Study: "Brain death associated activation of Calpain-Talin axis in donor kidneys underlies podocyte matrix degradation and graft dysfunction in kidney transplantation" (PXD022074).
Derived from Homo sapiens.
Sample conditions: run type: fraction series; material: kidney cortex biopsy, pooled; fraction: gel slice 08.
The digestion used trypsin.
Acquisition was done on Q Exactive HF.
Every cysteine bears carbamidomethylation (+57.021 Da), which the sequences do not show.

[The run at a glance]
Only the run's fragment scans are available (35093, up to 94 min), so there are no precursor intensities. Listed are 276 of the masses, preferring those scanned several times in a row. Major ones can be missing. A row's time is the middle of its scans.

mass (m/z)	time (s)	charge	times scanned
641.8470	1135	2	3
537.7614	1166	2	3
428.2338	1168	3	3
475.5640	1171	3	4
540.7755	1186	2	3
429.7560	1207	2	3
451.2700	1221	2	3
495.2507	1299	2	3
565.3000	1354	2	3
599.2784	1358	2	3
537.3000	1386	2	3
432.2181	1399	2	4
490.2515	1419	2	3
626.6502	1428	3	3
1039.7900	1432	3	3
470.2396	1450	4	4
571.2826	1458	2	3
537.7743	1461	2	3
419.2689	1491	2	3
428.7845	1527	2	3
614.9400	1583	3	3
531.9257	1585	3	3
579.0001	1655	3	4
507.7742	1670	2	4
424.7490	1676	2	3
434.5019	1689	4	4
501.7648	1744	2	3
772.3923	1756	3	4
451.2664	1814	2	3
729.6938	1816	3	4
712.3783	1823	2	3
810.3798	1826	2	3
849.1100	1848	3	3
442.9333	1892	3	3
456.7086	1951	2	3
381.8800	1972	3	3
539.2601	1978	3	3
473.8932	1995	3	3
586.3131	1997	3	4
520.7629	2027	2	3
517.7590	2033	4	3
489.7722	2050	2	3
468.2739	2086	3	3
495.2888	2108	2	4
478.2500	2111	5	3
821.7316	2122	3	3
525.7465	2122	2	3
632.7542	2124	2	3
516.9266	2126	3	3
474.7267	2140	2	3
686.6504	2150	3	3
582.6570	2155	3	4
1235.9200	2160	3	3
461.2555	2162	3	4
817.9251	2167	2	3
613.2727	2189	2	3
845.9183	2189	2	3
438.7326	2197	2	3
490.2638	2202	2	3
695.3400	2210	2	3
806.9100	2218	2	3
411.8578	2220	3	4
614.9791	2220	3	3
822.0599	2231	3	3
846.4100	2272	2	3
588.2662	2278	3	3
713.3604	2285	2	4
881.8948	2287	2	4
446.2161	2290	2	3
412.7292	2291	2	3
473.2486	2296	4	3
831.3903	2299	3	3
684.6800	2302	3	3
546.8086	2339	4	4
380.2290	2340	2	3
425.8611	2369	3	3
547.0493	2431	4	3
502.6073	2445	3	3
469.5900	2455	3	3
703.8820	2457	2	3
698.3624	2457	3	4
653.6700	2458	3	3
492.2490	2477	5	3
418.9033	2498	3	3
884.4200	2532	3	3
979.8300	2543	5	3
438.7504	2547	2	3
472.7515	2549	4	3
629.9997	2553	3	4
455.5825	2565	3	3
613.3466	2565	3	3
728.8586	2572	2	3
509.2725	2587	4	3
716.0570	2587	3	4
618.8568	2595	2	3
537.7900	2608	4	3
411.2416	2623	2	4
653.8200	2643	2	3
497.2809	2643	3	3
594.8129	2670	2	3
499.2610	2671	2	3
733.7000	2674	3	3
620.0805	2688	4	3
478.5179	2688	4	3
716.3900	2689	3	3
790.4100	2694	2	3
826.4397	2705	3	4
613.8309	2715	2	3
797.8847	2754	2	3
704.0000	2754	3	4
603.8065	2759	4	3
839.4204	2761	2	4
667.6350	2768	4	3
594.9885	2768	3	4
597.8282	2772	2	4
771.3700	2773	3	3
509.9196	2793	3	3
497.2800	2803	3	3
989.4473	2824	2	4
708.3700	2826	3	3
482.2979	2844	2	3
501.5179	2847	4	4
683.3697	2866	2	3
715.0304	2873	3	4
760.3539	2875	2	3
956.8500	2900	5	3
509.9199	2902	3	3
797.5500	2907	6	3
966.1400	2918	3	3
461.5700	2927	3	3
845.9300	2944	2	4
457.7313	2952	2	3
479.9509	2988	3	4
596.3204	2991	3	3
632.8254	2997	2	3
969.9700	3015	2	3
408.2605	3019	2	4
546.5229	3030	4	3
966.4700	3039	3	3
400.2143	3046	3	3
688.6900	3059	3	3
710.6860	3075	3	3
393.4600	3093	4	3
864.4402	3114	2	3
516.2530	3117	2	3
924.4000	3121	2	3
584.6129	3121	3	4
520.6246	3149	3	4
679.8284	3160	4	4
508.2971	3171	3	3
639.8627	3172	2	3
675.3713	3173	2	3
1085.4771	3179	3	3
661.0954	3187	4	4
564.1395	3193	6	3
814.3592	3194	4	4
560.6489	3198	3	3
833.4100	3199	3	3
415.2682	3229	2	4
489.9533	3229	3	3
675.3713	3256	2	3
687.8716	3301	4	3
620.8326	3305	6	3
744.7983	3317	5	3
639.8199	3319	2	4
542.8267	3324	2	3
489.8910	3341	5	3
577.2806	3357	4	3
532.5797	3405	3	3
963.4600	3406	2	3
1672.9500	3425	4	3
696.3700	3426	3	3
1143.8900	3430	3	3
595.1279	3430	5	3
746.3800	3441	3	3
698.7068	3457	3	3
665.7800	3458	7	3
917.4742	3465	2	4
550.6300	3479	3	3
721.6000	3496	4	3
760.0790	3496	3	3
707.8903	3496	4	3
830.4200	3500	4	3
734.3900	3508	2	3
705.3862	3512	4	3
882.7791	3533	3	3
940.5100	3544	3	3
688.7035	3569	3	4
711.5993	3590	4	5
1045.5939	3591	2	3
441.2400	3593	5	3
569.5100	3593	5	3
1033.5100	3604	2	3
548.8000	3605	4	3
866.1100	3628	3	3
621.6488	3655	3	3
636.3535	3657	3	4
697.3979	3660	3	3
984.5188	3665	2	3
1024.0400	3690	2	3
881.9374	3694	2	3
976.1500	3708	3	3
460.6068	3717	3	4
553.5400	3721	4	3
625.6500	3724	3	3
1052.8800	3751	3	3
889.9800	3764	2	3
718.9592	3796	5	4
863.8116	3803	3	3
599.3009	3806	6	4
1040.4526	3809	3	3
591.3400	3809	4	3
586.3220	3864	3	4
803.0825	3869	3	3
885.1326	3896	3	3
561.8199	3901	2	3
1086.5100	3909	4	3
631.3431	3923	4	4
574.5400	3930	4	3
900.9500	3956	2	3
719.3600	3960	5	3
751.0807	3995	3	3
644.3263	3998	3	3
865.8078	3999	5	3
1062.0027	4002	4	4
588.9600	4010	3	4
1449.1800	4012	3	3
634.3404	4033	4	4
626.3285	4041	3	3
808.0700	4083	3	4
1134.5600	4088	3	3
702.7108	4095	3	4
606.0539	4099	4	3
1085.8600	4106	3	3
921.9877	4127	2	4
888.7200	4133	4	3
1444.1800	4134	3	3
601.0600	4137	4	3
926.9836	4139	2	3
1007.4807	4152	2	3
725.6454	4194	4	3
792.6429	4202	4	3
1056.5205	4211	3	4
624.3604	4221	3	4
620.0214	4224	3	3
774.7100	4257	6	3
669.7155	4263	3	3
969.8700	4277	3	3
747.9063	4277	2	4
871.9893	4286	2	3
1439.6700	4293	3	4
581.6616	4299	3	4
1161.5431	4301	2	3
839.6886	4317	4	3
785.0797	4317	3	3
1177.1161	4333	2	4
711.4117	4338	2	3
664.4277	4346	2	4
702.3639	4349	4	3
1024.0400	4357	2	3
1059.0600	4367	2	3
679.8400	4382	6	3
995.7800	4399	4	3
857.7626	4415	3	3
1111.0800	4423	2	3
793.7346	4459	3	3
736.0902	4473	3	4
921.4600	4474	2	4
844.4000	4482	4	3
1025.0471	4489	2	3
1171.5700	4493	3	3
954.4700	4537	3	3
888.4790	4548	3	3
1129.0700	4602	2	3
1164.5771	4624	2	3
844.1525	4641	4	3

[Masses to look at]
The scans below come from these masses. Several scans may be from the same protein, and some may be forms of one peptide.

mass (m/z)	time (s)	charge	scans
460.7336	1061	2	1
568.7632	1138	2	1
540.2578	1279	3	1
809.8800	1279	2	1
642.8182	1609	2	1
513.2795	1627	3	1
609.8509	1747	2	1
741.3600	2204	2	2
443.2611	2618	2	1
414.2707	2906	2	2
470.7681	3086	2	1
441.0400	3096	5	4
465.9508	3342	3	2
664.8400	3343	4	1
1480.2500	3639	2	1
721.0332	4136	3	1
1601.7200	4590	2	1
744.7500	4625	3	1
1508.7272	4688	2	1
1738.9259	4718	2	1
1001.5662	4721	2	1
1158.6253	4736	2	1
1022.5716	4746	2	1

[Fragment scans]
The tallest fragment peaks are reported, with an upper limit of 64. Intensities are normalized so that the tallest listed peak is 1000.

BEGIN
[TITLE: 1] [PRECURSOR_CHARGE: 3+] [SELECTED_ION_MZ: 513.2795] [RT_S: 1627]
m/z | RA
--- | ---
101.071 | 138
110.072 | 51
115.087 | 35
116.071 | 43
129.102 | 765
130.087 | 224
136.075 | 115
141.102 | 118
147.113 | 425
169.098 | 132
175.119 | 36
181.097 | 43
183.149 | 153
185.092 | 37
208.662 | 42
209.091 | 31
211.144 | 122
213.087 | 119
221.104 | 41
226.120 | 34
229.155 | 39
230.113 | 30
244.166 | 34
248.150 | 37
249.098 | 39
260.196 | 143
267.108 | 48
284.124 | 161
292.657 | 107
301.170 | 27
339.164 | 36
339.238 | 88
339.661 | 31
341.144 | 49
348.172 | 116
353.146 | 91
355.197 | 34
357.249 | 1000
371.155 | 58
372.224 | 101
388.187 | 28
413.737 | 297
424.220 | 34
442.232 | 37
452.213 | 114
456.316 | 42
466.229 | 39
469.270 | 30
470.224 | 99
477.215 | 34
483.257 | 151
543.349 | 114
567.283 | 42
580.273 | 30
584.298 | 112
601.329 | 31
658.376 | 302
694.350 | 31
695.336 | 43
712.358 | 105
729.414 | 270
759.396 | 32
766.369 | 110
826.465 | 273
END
Likeliest peptide: KKDPDQPADSVPLK
Estimated confidence: near certain
Other candidates: n/a
Source protein: Cadherin-16 (CDH16, O75309)
Fragment annotation: 357.25: y3, 129.10: b2++, 147.11: y1, 658.38: y6, 413.74: y8++, 826.47: y8, 729.41: y7, 130.09: y1-NH3, 284.12: int(PAD), 183.15: int(PL-CO), 260.20: y2, 101.07: Q immonium, 169.10: int(PA), 211.14: int(PL), 213.09: int(DP), 141.10: int(PA-CO), 348.17: b6-NH3++, 543.35: y5, 584.30: b5, 292.66: b5++, 712.36: b6, 372.22: b3, 470.22: int(PADSV), 339.24: y3-H2O, 371.16: int(PADS), 341.14: int(PDQ), 695.34: b6-NH3, 456.32: y4, 567.28: b5-NH3, 185.09: int(DP-CO), 226.12: int(QP), 355.20: b3-NH3, 694.35: b6-H2O, 469.27: b4

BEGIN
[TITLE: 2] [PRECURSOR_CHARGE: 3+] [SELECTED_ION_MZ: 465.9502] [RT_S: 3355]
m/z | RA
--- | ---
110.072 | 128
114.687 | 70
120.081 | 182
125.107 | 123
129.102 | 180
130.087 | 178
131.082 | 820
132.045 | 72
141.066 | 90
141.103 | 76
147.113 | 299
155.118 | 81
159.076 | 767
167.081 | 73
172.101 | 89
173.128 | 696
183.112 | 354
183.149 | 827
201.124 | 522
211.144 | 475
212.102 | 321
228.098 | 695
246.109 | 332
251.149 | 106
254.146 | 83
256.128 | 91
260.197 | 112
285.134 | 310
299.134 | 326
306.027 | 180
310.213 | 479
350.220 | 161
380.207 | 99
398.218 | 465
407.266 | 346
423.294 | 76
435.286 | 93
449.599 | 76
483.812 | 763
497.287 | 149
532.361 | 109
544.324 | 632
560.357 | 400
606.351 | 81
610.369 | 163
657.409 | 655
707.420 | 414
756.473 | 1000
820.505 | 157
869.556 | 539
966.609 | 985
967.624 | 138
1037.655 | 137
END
Likeliest peptide: LSASAPLVIHFLK
Estimated confidence: near certain
Other candidates: n/a
Source protein: Cadherin-16 (CDH16, O75309)
Fragment annotation: 756.47: y6, 966.61: y8, 183.15: int(PL-CO), 131.08: int(SA-CO), 159.08: int(SA), 483.81: y8++, 173.13: a2, 228.10: int(SAS-H2O), 657.41: y5, 544.32: y4, 869.56: y7, 201.12: b2, 310.21: int(PLV), 211.14: int(PL), 398.22: int(IHF), 707.42: int(PLVIHF), 560.36: int(PLVIH), 183.11: b2-H2O, 407.27: y3, 246.11: int(SAS), 285.13: int(HF), 147.11: y1, 120.08: F immonium, 129.10: y1-H2O, 130.09: y1-NH3, 350.22: int(VIH), 497.29: int(VIHF), 1037.66: y9, 110.07: H immonium, 260.20: y2, 251.15: int(IH), 435.29: y7++, 256.13: int(SAP), 141.07: int(SA-H2O), 423.29: int(PLVI)

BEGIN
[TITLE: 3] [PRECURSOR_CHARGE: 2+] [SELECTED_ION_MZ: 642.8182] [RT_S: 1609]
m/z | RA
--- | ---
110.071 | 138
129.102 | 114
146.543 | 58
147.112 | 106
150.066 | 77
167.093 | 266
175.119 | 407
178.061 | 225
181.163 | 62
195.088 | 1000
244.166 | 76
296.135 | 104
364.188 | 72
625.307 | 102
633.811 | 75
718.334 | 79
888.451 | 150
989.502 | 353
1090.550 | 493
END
Likeliest peptide: GHTTGLSLNNDR
Estimated confidence: very likely
Other candidates: n/a
Source protein: Microsomal triglyceride transfer protein large subunit (MTTP, P55157)
Fragment annotation: 195.09: b2, 1090.55: y10, 175.12: y1, 989.50: y9, 167.09: a2, 888.45: y8, 110.07: H immonium, 296.14: b3, 633.81: prec-H2O++

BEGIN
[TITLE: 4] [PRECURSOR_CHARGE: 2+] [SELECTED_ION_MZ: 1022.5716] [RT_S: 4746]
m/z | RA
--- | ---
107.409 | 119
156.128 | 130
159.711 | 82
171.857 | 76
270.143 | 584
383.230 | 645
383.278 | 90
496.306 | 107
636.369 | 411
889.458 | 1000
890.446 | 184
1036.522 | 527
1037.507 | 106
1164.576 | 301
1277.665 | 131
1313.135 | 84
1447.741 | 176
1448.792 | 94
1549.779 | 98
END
Likeliest peptide: (ac)-LNLLTGLLQFPPELMFR
Estimated confidence: toss-up
Other candidates: n/a
Source protein: 2-oxoadipate dehydrogenase complex component E1 (DHTKD1, Q96HY7), if the peptide is right
Fragment annotation: 889.46: y7, 383.23: b3, 270.14: b2, 1036.52: y8, 636.37: b6-H2O, 1164.58: y9, 1447.74: y12, 1277.67: y10, 496.31: b4

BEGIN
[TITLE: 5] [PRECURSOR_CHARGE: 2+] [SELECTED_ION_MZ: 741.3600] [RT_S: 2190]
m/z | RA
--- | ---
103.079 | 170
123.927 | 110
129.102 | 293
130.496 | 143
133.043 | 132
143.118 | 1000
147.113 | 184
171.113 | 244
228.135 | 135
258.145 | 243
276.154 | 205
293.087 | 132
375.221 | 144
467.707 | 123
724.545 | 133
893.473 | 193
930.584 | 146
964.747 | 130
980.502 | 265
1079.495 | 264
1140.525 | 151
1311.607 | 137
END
Likeliest peptide: AVGNCSYNQLVEK
Estimated confidence: near certain
Other candidates: n/a
Source protein: Ubiquitin carboxyl-terminal hydrolase MINDY-2 (MINDY2, Q8NBR6)
Fragment annotation: 143.12: a2, 129.10: y1-H2O, 980.50: y8, 171.11: b2, 258.15: y2-H2O, 276.15: y2, 893.47: y7, 147.11: y1, 1140.53: y9, 375.22: y3, 1311.61: y11, 228.14: b3, 133.04: C(cam) immonium

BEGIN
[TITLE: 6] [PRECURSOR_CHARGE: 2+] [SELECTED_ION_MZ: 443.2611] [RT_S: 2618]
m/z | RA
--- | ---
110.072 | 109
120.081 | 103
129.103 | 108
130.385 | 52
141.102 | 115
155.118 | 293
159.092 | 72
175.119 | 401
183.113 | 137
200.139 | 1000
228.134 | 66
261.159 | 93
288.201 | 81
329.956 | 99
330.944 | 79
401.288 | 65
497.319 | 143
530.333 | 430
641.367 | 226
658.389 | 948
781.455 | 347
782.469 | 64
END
Likeliest peptide: NIQELLR
Estimated confidence: near certain
Other candidates: n/a
Source protein: ARF GTPase-activating protein GIT1 (GIT1, Q9Y2X7) (or a close relative)
Fragment annotation: 200.14: a2, 658.39: y5, 530.33: y4, 175.12: y1, 641.37: y5-NH3, 288.20: y2, 228.13: b2, 401.29: y3

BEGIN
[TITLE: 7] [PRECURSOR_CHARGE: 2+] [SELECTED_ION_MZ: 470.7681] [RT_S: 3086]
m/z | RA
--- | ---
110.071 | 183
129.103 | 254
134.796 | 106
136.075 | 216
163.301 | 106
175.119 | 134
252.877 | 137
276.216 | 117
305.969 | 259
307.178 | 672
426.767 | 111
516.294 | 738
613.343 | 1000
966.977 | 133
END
Likeliest peptide: VDIPPLMR
Estimated confidence: very likely
Other candidates: n/a
Source protein: TBC domain-containing protein kinase-like protein (TBCK, Q8TEA7)
Fragment annotation: 613.34: y5, 516.29: y4, 307.18: y5++, 175.12: y1

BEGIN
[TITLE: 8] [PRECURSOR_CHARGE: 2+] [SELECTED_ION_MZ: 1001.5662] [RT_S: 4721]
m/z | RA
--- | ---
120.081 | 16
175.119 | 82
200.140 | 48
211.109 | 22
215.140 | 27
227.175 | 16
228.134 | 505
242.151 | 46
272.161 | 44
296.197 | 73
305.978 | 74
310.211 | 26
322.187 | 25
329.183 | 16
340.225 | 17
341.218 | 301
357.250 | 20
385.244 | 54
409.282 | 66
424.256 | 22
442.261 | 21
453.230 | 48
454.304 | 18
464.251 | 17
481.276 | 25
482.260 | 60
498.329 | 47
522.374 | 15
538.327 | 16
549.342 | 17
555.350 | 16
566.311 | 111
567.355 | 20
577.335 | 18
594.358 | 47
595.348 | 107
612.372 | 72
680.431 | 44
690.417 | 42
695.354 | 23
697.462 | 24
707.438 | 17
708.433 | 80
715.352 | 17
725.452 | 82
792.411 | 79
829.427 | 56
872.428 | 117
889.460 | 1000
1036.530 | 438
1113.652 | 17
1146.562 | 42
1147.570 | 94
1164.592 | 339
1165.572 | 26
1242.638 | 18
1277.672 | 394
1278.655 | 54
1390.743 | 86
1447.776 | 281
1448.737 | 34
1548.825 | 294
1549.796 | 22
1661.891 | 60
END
Likeliest peptide: LNLLTGLLQFPPELMFR
Estimated confidence: near certain
Other candidates: n/a
Source protein: 2-oxoadipate dehydrogenase complex component E1 (DHTKD1, Q96HY7)
Fragment annotation: 889.46: y7, 228.13: b2, 1036.53: y8, 1277.67: y10, 1164.59: y9, 341.22: b3, 1548.83: y13, 1447.78: y12, 872.43: y7-NH3, 566.31: y4, 595.35: b6-NH3, 1147.57: y9-NH3, 1390.74: y11, 175.12: y1, 725.45: b7, 708.43: b7-NH3, 792.41: y6, 612.37: b6, 385.24: int(LLTG), 453.23: y3, 200.14: a2, 594.36: b6-H2O, 242.15: int(LQ), 272.16: int(LTG), 215.14: int(LT), 322.19: y2, 697.46: a7, 695.35: y5, 211.11: b2-NH3, 454.30: b4, 715.35: int(PPELMF), 538.33: b5-NH3, 227.18: int(LL), 555.35: b5, 120.08: F immonium

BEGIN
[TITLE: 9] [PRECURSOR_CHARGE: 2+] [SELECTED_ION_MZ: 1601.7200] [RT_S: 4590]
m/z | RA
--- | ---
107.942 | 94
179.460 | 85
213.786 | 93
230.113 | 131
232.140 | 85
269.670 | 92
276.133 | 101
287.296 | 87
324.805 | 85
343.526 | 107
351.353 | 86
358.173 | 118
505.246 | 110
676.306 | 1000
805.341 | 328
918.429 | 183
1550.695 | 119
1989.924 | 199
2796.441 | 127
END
Likeliest peptide: TQQFFDEMADPDLLEESSSLLEPSEMGR selected as M+1
Estimated confidence: very likely
Other candidates: n/a
Source protein: V-type proton ATPase 116 kDa subunit a 1 (ATP6V0A1, Q93050)
Fragment annotation: 676.31: y6, 805.34: y7, 918.43: y8, 230.11: b2, 1550.70: y14, 358.17: b3, 505.25: b4, 276.13: int(QF), 232.14: y2

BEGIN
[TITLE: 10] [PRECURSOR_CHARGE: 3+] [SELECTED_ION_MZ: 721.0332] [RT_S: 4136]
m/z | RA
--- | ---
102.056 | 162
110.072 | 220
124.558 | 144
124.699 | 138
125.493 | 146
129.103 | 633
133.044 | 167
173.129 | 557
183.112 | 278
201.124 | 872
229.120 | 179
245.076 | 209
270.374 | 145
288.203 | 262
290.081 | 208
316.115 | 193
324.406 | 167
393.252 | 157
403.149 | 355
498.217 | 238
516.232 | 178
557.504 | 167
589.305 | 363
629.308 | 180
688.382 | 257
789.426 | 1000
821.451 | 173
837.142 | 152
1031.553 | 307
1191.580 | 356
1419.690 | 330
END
Likeliest peptide: ISAEDLIDLCELTVTGHFK
Estimated confidence: near certain
Other candidates: n/a
Source protein: TBC domain-containing protein kinase-like protein (TBCK, Q8TEA7)
Fragment annotation: 789.43: y7, 201.12: b2, 129.10: y1-H2O, 173.13: a2, 589.31: y5, 1191.58: y10, 403.15: int(SAED), 1419.69: y12, 1031.55: y9, 183.11: b2-H2O, 688.38: y6, 498.22: b5-H2O, 110.07: H immonium, 245.08: int(ED), 290.08: int(CE), 316.12: int(AED), 629.31: b6, 229.12: int(DL), 516.23: b5, 133.04: C(cam) immonium, 102.06: E immonium

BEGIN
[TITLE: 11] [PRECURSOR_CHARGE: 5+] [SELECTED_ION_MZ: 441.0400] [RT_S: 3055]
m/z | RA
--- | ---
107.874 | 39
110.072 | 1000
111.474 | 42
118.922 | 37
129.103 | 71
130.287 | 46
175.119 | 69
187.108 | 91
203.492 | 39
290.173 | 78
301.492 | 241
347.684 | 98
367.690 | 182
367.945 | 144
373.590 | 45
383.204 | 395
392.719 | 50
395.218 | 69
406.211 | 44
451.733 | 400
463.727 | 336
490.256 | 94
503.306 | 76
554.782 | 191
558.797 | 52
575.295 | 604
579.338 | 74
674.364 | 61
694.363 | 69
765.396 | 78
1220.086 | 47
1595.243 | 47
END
Likeliest peptide: no confident match

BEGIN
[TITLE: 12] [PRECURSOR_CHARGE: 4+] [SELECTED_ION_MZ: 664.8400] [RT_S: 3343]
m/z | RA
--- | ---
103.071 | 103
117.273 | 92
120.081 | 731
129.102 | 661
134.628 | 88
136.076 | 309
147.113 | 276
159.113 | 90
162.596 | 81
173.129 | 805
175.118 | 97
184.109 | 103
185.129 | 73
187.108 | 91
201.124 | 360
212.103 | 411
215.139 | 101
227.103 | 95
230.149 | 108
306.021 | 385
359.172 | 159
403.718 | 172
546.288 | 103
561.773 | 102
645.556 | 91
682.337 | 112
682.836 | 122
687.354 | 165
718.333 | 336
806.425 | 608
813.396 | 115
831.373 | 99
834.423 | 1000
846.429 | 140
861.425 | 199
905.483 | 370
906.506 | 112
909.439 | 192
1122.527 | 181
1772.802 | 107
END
Likeliest peptide: YVRPGGGFVPNFQLFEKGDVNGEK selected as M+2
Estimated confidence: very likely
Other candidates: n/a
Source protein: Glutathione peroxidase 3 (GPX3, P22352)
Fragment annotation: 834.42: b8, 120.08: F immonium, 129.10: y1-H2O, 806.43: a8, 212.10: int(PGG), 718.33: y7, 136.08: Y immonium, 147.11: y1, 861.43: y15++, 1122.53: y10, 687.35: b7, 359.17: int(PNF), 846.43: y8, 682.84: y12++ 13C, 682.34: y12++, 546.29: y5, 561.77: y10++

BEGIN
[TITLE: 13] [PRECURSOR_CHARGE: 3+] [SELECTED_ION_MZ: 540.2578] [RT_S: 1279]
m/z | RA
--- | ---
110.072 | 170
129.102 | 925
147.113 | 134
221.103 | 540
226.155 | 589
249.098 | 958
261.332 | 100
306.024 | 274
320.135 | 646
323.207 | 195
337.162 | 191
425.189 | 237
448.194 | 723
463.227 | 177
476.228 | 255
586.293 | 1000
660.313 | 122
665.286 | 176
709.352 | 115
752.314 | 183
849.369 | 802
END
Likeliest peptide: (pyro)-QHAQPPKPSSDSSGGR
Estimated confidence: very likely
Other candidates: n/a
Source protein: TBC domain-containing protein kinase-like protein (TBCK, Q8TEA7)
Fragment annotation: 586.29: y12++, 249.10: b2, 849.37: y9, 448.19: b4, 320.14: b3, 226.16: int(PK), 221.10: a2, 425.19: y9++, 323.21: int(PPK), 337.16: int(HAQ), 752.31: y8, 463.23: y5, 665.29: y7, 110.07: H immonium

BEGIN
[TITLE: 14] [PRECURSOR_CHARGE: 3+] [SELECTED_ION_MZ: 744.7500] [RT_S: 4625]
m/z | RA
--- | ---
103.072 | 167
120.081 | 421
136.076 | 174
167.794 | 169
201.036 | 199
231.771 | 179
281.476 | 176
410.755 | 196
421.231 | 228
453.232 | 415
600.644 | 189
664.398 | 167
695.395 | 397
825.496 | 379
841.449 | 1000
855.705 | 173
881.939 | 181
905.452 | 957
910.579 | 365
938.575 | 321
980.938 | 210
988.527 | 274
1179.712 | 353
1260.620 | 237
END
Likeliest peptide: GRLNLLTGLLQFPPELM(ox)FR selected as M+1
Estimated confidence: toss-up
Other candidates: n/a
Source protein: 2-oxoadipate dehydrogenase complex component E1 (DHTKD1, Q96HY7), if the peptide is right
Fragment annotation: 841.45: y7-CH4SO, 905.45: y7, 120.08: F immonium, 453.23: y7++, 825.50: b8, 910.58: a9, 1179.71: b11, 938.58: b9, 988.53: y8-CH4SO, 421.23: y7-CH4SO++

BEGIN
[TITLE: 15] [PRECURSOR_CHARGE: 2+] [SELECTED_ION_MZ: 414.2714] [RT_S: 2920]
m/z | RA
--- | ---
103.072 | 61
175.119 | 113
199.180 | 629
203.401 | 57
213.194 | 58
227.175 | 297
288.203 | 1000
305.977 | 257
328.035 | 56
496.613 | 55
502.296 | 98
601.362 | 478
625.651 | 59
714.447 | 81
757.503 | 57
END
Likeliest peptide: LLVVDIR
Estimated confidence: very likely
Other candidates: LIVDVIR (long shot)
Source protein: TBC domain-containing protein kinase-like protein (TBCK, Q8TEA7)
Fragment annotation (top candidate): 288.20: y2, 199.18: a2, 601.36: y5, 227.18: b2, 175.12: y1, 502.30: y4, 714.45: y6

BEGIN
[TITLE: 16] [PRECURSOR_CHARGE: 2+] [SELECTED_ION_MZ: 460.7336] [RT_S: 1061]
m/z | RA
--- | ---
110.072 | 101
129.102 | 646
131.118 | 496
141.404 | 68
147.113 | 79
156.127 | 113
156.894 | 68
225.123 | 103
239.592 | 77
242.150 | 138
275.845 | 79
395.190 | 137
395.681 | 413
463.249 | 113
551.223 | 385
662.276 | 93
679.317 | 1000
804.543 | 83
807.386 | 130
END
Likeliest peptide: LQSECRK
Estimated confidence: near certain
Other candidates: n/a
Source protein: ARF GTPase-activating protein GIT1 (GIT1, Q9Y2X7)
Fragment annotation: 679.32: y5, 129.10: y1-H2O, 395.68: y6-NH3++, 242.15: b2, 395.19: y6-H2O++, 807.39: y6, 463.25: y3, 225.12: b2-NH3, 147.11: y1

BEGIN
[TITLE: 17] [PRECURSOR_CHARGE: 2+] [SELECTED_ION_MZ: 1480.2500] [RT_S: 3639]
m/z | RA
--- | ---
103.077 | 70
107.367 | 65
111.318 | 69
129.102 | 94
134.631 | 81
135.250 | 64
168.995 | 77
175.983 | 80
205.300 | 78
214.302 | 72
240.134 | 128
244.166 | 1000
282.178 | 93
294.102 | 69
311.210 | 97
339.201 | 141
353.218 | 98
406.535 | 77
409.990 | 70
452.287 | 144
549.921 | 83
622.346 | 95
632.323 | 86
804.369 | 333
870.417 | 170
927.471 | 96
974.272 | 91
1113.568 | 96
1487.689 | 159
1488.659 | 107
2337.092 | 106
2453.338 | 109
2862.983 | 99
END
Likeliest peptide: LPAAVSTLQEM(ox)APGTTFNPVIGDSSVDPK selected as M+1
Estimated confidence: toss-up
Other candidates: LPAAVSTLQEMAP(ox)GTTFNPVIGDSSVDPK selected as M+1 (toss-up)
Source protein: 2-oxoadipate dehydrogenase complex component E1 (DHTKD1, Q96HY7)
Fragment annotation (top candidate): 244.17: y2, 804.37: y8, 452.29: b5, 339.20: int(PAAV), 240.13: int(PAA), 353.22: b4, 1113.57: y11, 622.35: b7-H2O, 129.10: y1-H2O, 282.18: b3, 632.32: y6

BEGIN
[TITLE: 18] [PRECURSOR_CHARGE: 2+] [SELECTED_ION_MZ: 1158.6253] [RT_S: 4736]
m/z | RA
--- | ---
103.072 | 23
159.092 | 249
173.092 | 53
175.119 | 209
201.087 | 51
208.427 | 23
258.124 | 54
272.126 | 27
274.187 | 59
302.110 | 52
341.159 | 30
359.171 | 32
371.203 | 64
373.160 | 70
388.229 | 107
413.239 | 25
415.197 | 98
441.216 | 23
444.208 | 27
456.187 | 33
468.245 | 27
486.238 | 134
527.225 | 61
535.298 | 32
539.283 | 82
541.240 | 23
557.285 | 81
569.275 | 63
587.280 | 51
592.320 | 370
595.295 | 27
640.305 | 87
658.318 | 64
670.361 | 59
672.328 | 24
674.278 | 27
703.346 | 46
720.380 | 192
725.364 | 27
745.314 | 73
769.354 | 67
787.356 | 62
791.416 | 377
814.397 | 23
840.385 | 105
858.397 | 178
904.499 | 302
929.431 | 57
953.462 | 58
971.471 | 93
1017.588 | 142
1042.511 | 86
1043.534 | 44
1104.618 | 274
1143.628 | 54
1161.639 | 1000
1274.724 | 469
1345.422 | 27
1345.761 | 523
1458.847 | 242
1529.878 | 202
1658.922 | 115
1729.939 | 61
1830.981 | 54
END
Likeliest peptide: LDWATAEALALGSLLAQGFNVR
Estimated confidence: near certain
Other candidates: n/a
Source protein: 2-oxoadipate dehydrogenase complex component E1 (DHTKD1, Q96HY7)
Fragment annotation: 1161.64: y11, 1345.76: y13, 1274.72: y12, 791.42: y7, 592.32: y5, 904.50: y8, 1104.62: y10, 159.09: W immonium, 1458.85: y14, 175.12: y1, 1529.88: y15, 720.38: y6, 858.40: b8, 1017.59: y9, 486.24: b4, 1658.92: y16, 388.23: y3, 840.39: b8-H2O, 415.20: b3, 971.47: b9, 640.31: b6-H2O, 1042.51: b10, 769.35: b7-H2O, 371.20: y3-NH3, 658.32: b6, 569.28: b5-H2O, 787.36: b7, 1729.94: y17, 274.19: y2, 953.46: b9-H2O, 258.12: int(WA), 1143.63: y11-H2O, 1830.98: y18, 173.09: int(AT), 587.28: b5, 201.09: int(AE), 703.35: y6-NH3, 359.17: int(WAT), 535.30: y4, 341.16: int(WAT-H2O), 272.13: int(AEA)

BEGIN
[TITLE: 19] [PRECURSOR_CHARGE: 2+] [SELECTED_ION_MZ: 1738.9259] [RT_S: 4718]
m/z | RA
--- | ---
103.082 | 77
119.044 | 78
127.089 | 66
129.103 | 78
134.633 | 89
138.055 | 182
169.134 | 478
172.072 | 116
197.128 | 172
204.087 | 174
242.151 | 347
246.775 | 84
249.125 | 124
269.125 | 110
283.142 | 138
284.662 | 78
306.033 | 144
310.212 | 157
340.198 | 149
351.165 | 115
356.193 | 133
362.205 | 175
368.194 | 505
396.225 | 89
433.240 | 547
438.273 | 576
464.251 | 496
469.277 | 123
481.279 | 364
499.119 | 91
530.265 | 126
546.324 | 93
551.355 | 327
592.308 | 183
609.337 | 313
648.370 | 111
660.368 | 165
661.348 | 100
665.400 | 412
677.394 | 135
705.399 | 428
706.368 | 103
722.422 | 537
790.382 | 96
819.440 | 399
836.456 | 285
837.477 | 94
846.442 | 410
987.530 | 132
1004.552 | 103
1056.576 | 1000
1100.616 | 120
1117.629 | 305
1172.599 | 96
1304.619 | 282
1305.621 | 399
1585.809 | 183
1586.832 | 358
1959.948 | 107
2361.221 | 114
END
Likeliest peptide: GNPVLQLNPALPGVFGGPYPFGIDPIWNIATNK
Estimated confidence: near certain
Other candidates: n/a
Source protein: V-type proton ATPase 116 kDa subunit a 1 (ATP6V0A1, Q93050)
Fragment annotation: 1056.58: y9, 438.27: int(PVLQ), 433.24: y4, 722.42: b7, 368.19: b4, 464.25: b5-NH3, 169.13: int(PV-CO), 705.40: b7-NH3, 665.40: int(PVLQLN), 846.44: y7, 819.44: b8-NH3, 481.28: b5, 242.15: int(LQ), 551.36: int(PVLQL), 609.34: b6, 1117.63: b11, 836.46: b8, 1585.81: y14, 592.31: b6-NH3, 362.21: y3, 197.13: int(PV), 660.37: y6, 310.21: int(PVL), 340.20: a4, 283.14: int(NPA), 356.19: int(QLN), 987.53: b10-NH3, 530.27: int(PFGID), 469.28: int(LQLN), 1100.62: b11-NH3, 172.07: b2, 351.17: b4-NH3, 269.13: b3, 1004.55: b10, 546.32: y5, 396.23: int(LNPA), 129.10: y1-H2O

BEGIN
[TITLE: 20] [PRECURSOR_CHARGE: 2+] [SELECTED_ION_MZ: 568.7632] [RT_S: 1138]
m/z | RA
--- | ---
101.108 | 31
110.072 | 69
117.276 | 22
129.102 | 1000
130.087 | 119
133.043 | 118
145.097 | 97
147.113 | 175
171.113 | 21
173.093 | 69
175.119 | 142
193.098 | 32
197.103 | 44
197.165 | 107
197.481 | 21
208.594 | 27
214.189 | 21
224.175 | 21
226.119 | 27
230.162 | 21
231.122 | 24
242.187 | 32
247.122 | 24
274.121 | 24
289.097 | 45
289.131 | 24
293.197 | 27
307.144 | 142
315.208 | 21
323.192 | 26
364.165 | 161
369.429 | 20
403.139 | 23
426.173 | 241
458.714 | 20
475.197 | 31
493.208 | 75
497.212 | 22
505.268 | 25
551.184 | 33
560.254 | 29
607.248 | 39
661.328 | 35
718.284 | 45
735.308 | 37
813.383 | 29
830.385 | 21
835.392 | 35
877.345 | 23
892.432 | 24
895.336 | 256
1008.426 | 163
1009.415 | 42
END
Likeliest peptide: KLCQNEGCK
Estimated confidence: near certain
Other candidates: n/a
Source protein: Microsomal triglyceride transfer protein large subunit (MTTP, P55157)
Fragment annotation: 129.10: y1-H2O, 895.34: y7, 147.11: y1, 1008.43: y8, 364.17: y3, 307.14: y2, 130.09: y1-NH3, 133.04: C(cam) immonium, 493.21: y4, 718.28: y6-NH3, 607.25: y5, 735.31: y6, 242.19: b2, 101.11: a1, 475.20: y4-H2O, 560.25: prec-NH3++, 289.13: y2-H2O, 403.14: int(CQN), 830.39: b7, 214.19: a2, 224.18: b2-H2O

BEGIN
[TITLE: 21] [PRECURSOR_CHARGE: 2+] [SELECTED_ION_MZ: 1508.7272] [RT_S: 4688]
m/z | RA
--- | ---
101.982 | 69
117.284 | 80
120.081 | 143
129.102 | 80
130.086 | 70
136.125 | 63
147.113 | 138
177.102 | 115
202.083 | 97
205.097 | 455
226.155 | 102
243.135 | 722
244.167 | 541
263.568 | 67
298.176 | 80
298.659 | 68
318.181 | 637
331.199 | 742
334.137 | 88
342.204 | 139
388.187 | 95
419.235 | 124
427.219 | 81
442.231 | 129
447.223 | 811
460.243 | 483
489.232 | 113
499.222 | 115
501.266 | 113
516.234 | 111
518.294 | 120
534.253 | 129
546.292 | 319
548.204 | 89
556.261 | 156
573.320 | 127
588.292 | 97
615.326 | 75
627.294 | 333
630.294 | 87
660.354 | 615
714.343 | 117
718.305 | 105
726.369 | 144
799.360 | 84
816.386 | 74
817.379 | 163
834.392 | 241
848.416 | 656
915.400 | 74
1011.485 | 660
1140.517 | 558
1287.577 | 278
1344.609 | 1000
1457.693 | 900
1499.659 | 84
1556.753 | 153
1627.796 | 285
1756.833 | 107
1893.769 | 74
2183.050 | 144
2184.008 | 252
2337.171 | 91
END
Likeliest peptide: GFLEVSNSPLSEEAVLGFEYGMSIESPK
Estimated confidence: near certain
Other candidates: n/a
Source protein: 2-oxoadipate dehydrogenase complex component E1 (DHTKD1, Q96HY7)
Fragment annotation: 1344.61: y12, 1457.69: y13, 447.22: b4, 331.20: y3, 243.14: int(LE), 1011.49: y9, 848.42: y8, 318.18: b3, 660.35: y6, 1140.52: y10, 244.17: y2, 460.24: y4, 205.10: b2, 627.29: int(PLSEEA), 546.29: b5, 1627.80: y15, 1287.58: y11, 834.39: b8, 817.38: b8-NH3, 556.26: int(PLSEE), 1556.75: y14, 2183.05: y20, 120.08: F immonium, 342.20: int(LEV), 147.11: y1, 442.23: y4-H2O, 573.32: y5, 518.29: a5, 177.10: a2, 1756.83: y16, 226.16: y2-H2O, 202.08: int(SN), 334.14: int(GFE), 427.22: int(PLSE), 298.18: int(SPL), 129.10: y1-H2O, 816.39: b8-H2O, 130.09: y1-NH3

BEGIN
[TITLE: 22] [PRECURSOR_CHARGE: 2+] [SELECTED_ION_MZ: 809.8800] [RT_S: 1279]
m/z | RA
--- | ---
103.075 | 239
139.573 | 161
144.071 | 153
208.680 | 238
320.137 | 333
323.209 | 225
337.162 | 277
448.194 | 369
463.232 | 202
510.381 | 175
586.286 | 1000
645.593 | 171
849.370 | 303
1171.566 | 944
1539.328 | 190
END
Same neutral mass as scan 13, at another charge and at about the same time. Recurring here: that scan's b3, b4, y5, y9 and y12++.
Likeliest peptide: (pyro)-QHAQPPKPSSDSSGGR
Estimated confidence: very likely
Other candidates: n/a
Source protein: TBC domain-containing protein kinase-like protein (TBCK, Q8TEA7)
Fragment annotation: 586.29: y12++, 1171.57: y12, 448.19: b4, 320.14: b3, 849.37: y9, 337.16: int(HAQ), 323.21: int(PPK), 463.23: y5

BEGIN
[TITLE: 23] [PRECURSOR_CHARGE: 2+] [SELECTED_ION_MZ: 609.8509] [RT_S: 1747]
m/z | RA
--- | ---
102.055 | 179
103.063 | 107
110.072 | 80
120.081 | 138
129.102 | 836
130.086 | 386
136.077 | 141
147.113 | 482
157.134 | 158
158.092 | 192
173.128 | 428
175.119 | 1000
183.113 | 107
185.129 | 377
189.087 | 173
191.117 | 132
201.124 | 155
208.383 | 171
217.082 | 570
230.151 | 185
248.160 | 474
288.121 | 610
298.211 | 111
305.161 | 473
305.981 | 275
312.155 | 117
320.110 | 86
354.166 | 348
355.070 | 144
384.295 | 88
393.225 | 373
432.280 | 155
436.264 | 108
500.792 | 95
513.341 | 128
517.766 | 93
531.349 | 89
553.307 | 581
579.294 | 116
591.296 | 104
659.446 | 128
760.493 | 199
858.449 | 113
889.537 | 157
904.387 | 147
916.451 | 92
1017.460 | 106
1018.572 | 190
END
Likeliest peptide: LSEETKVALTK
Estimated confidence: near certain
Other candidates: n/a
Source protein: E3 UFM1-protein ligase 1 (UFL1, O94874)
Fragment annotation: 129.10: y1-H2O, 553.31: y10++, 147.11: y1, 248.16: y2, 173.13: a2, 130.09: y1-NH3, 760.49: y7, 1018.57: y9, 230.15: y2-H2O, 102.06: E immonium, 889.54: y8, 201.12: b2, 432.28: y4, 513.34: y5-H2O, 659.45: y6, 312.16: b3-H2O, 858.45: b8, 436.26: y8-H2O++, 183.11: b2-H2O, 500.79: y9-H2O++, 531.35: y5

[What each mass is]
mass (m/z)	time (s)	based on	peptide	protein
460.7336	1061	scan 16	LQSECRK	GIT1
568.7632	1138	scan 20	KLCQNEGCK	MTTP
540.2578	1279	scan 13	(pyro)-QHAQPPKPSSDSSGGR	TBCK
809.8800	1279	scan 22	(pyro)-QHAQPPKPSSDSSGGR	TBCK
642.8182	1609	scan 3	GHTTGLSLNNDR	MTTP
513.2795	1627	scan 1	KKDPDQPADSVPLK	CDH16
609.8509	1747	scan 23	LSEETKVALTK	UFL1
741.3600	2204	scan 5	AVGNCSYNQLVEK	MINDY2
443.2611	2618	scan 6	NIQELLR	GIT1 (or a close relative)
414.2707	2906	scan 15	LLVVDIR	TBCK
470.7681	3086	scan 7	VDIPPLMR	TBCK
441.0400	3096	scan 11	unlabelled	-
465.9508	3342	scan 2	LSASAPLVIHFLK	CDH16
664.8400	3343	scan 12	YVRPGGGFVPNFQLFEKGDVNGEK selected as M+2	GPX3
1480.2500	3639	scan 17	LPAAVSTLQEM(ox)APGTTFNPVIGDSSVDPK selected as M+1 (site uncertain)	DHTKD1
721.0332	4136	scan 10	ISAEDLIDLCELTVTGHFK	TBCK
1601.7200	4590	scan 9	TQQFFDEMADPDLLEESSSLLEPSEMGR selected as M+1	ATP6V0A1
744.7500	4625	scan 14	GRLNLLTGLLQFPPELM(ox)FR selected as M+1 (uncertain)	DHTKD1, if the peptide is right
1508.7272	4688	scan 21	GFLEVSNSPLSEEAVLGFEYGMSIESPK	DHTKD1
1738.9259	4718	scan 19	GNPVLQLNPALPGVFGGPYPFGIDPIWNIATNK	ATP6V0A1
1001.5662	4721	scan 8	LNLLTGLLQFPPELMFR	DHTKD1
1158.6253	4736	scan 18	LDWATAEALALGSLLAQGFNVR	DHTKD1
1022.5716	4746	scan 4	(ac)-LNLLTGLLQFPPELMFR (only a guess)	DHTKD1, if the peptide is right

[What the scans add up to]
- Scans 1 and 2: 2 peptides of Cadherin-16 (CDH16, O75309). These scans cover residues 646-658 and 813-826 of its 829 residues.
- Scans 3 and 20: 2 peptides of Microsomal triglyceride transfer protein large subunit (MTTP, P55157). These scans cover residues 21-32 and 438-446 of its 894 residues.
- Scans 6 and 16: 2 peptides of ARF GTPase-activating protein GIT1 (GIT1, Q9Y2X7). These scans cover residues 655-661 and 712-718 of its 761 residues. 1 of the peptides could also come from a close relative.
- Scans 7, 10, 13, 15 and 22: 4 peptides of TBC domain-containing protein kinase-like protein (TBCK, Q8TEA7). These scans cover residues 465-472, 712-727, 763-781 and 794-800 of its 893 residues.
- Scans 8, 17, 18 and 21: 4 peptides of 2-oxoadipate dehydrogenase complex component E1 (DHTKD1, Q96HY7). These scans cover residues 227-243, 569-590, 629-656 and 772-800 of its 919 residues. Scans 4 and 14 may belong here too.
- Scans 9 and 19: 2 peptides of V-type proton ATPase 116 kDa subunit a 1 (ATP6V0A1, Q93050). These scans cover residues 135-162 and 496-528 of its 837 residues.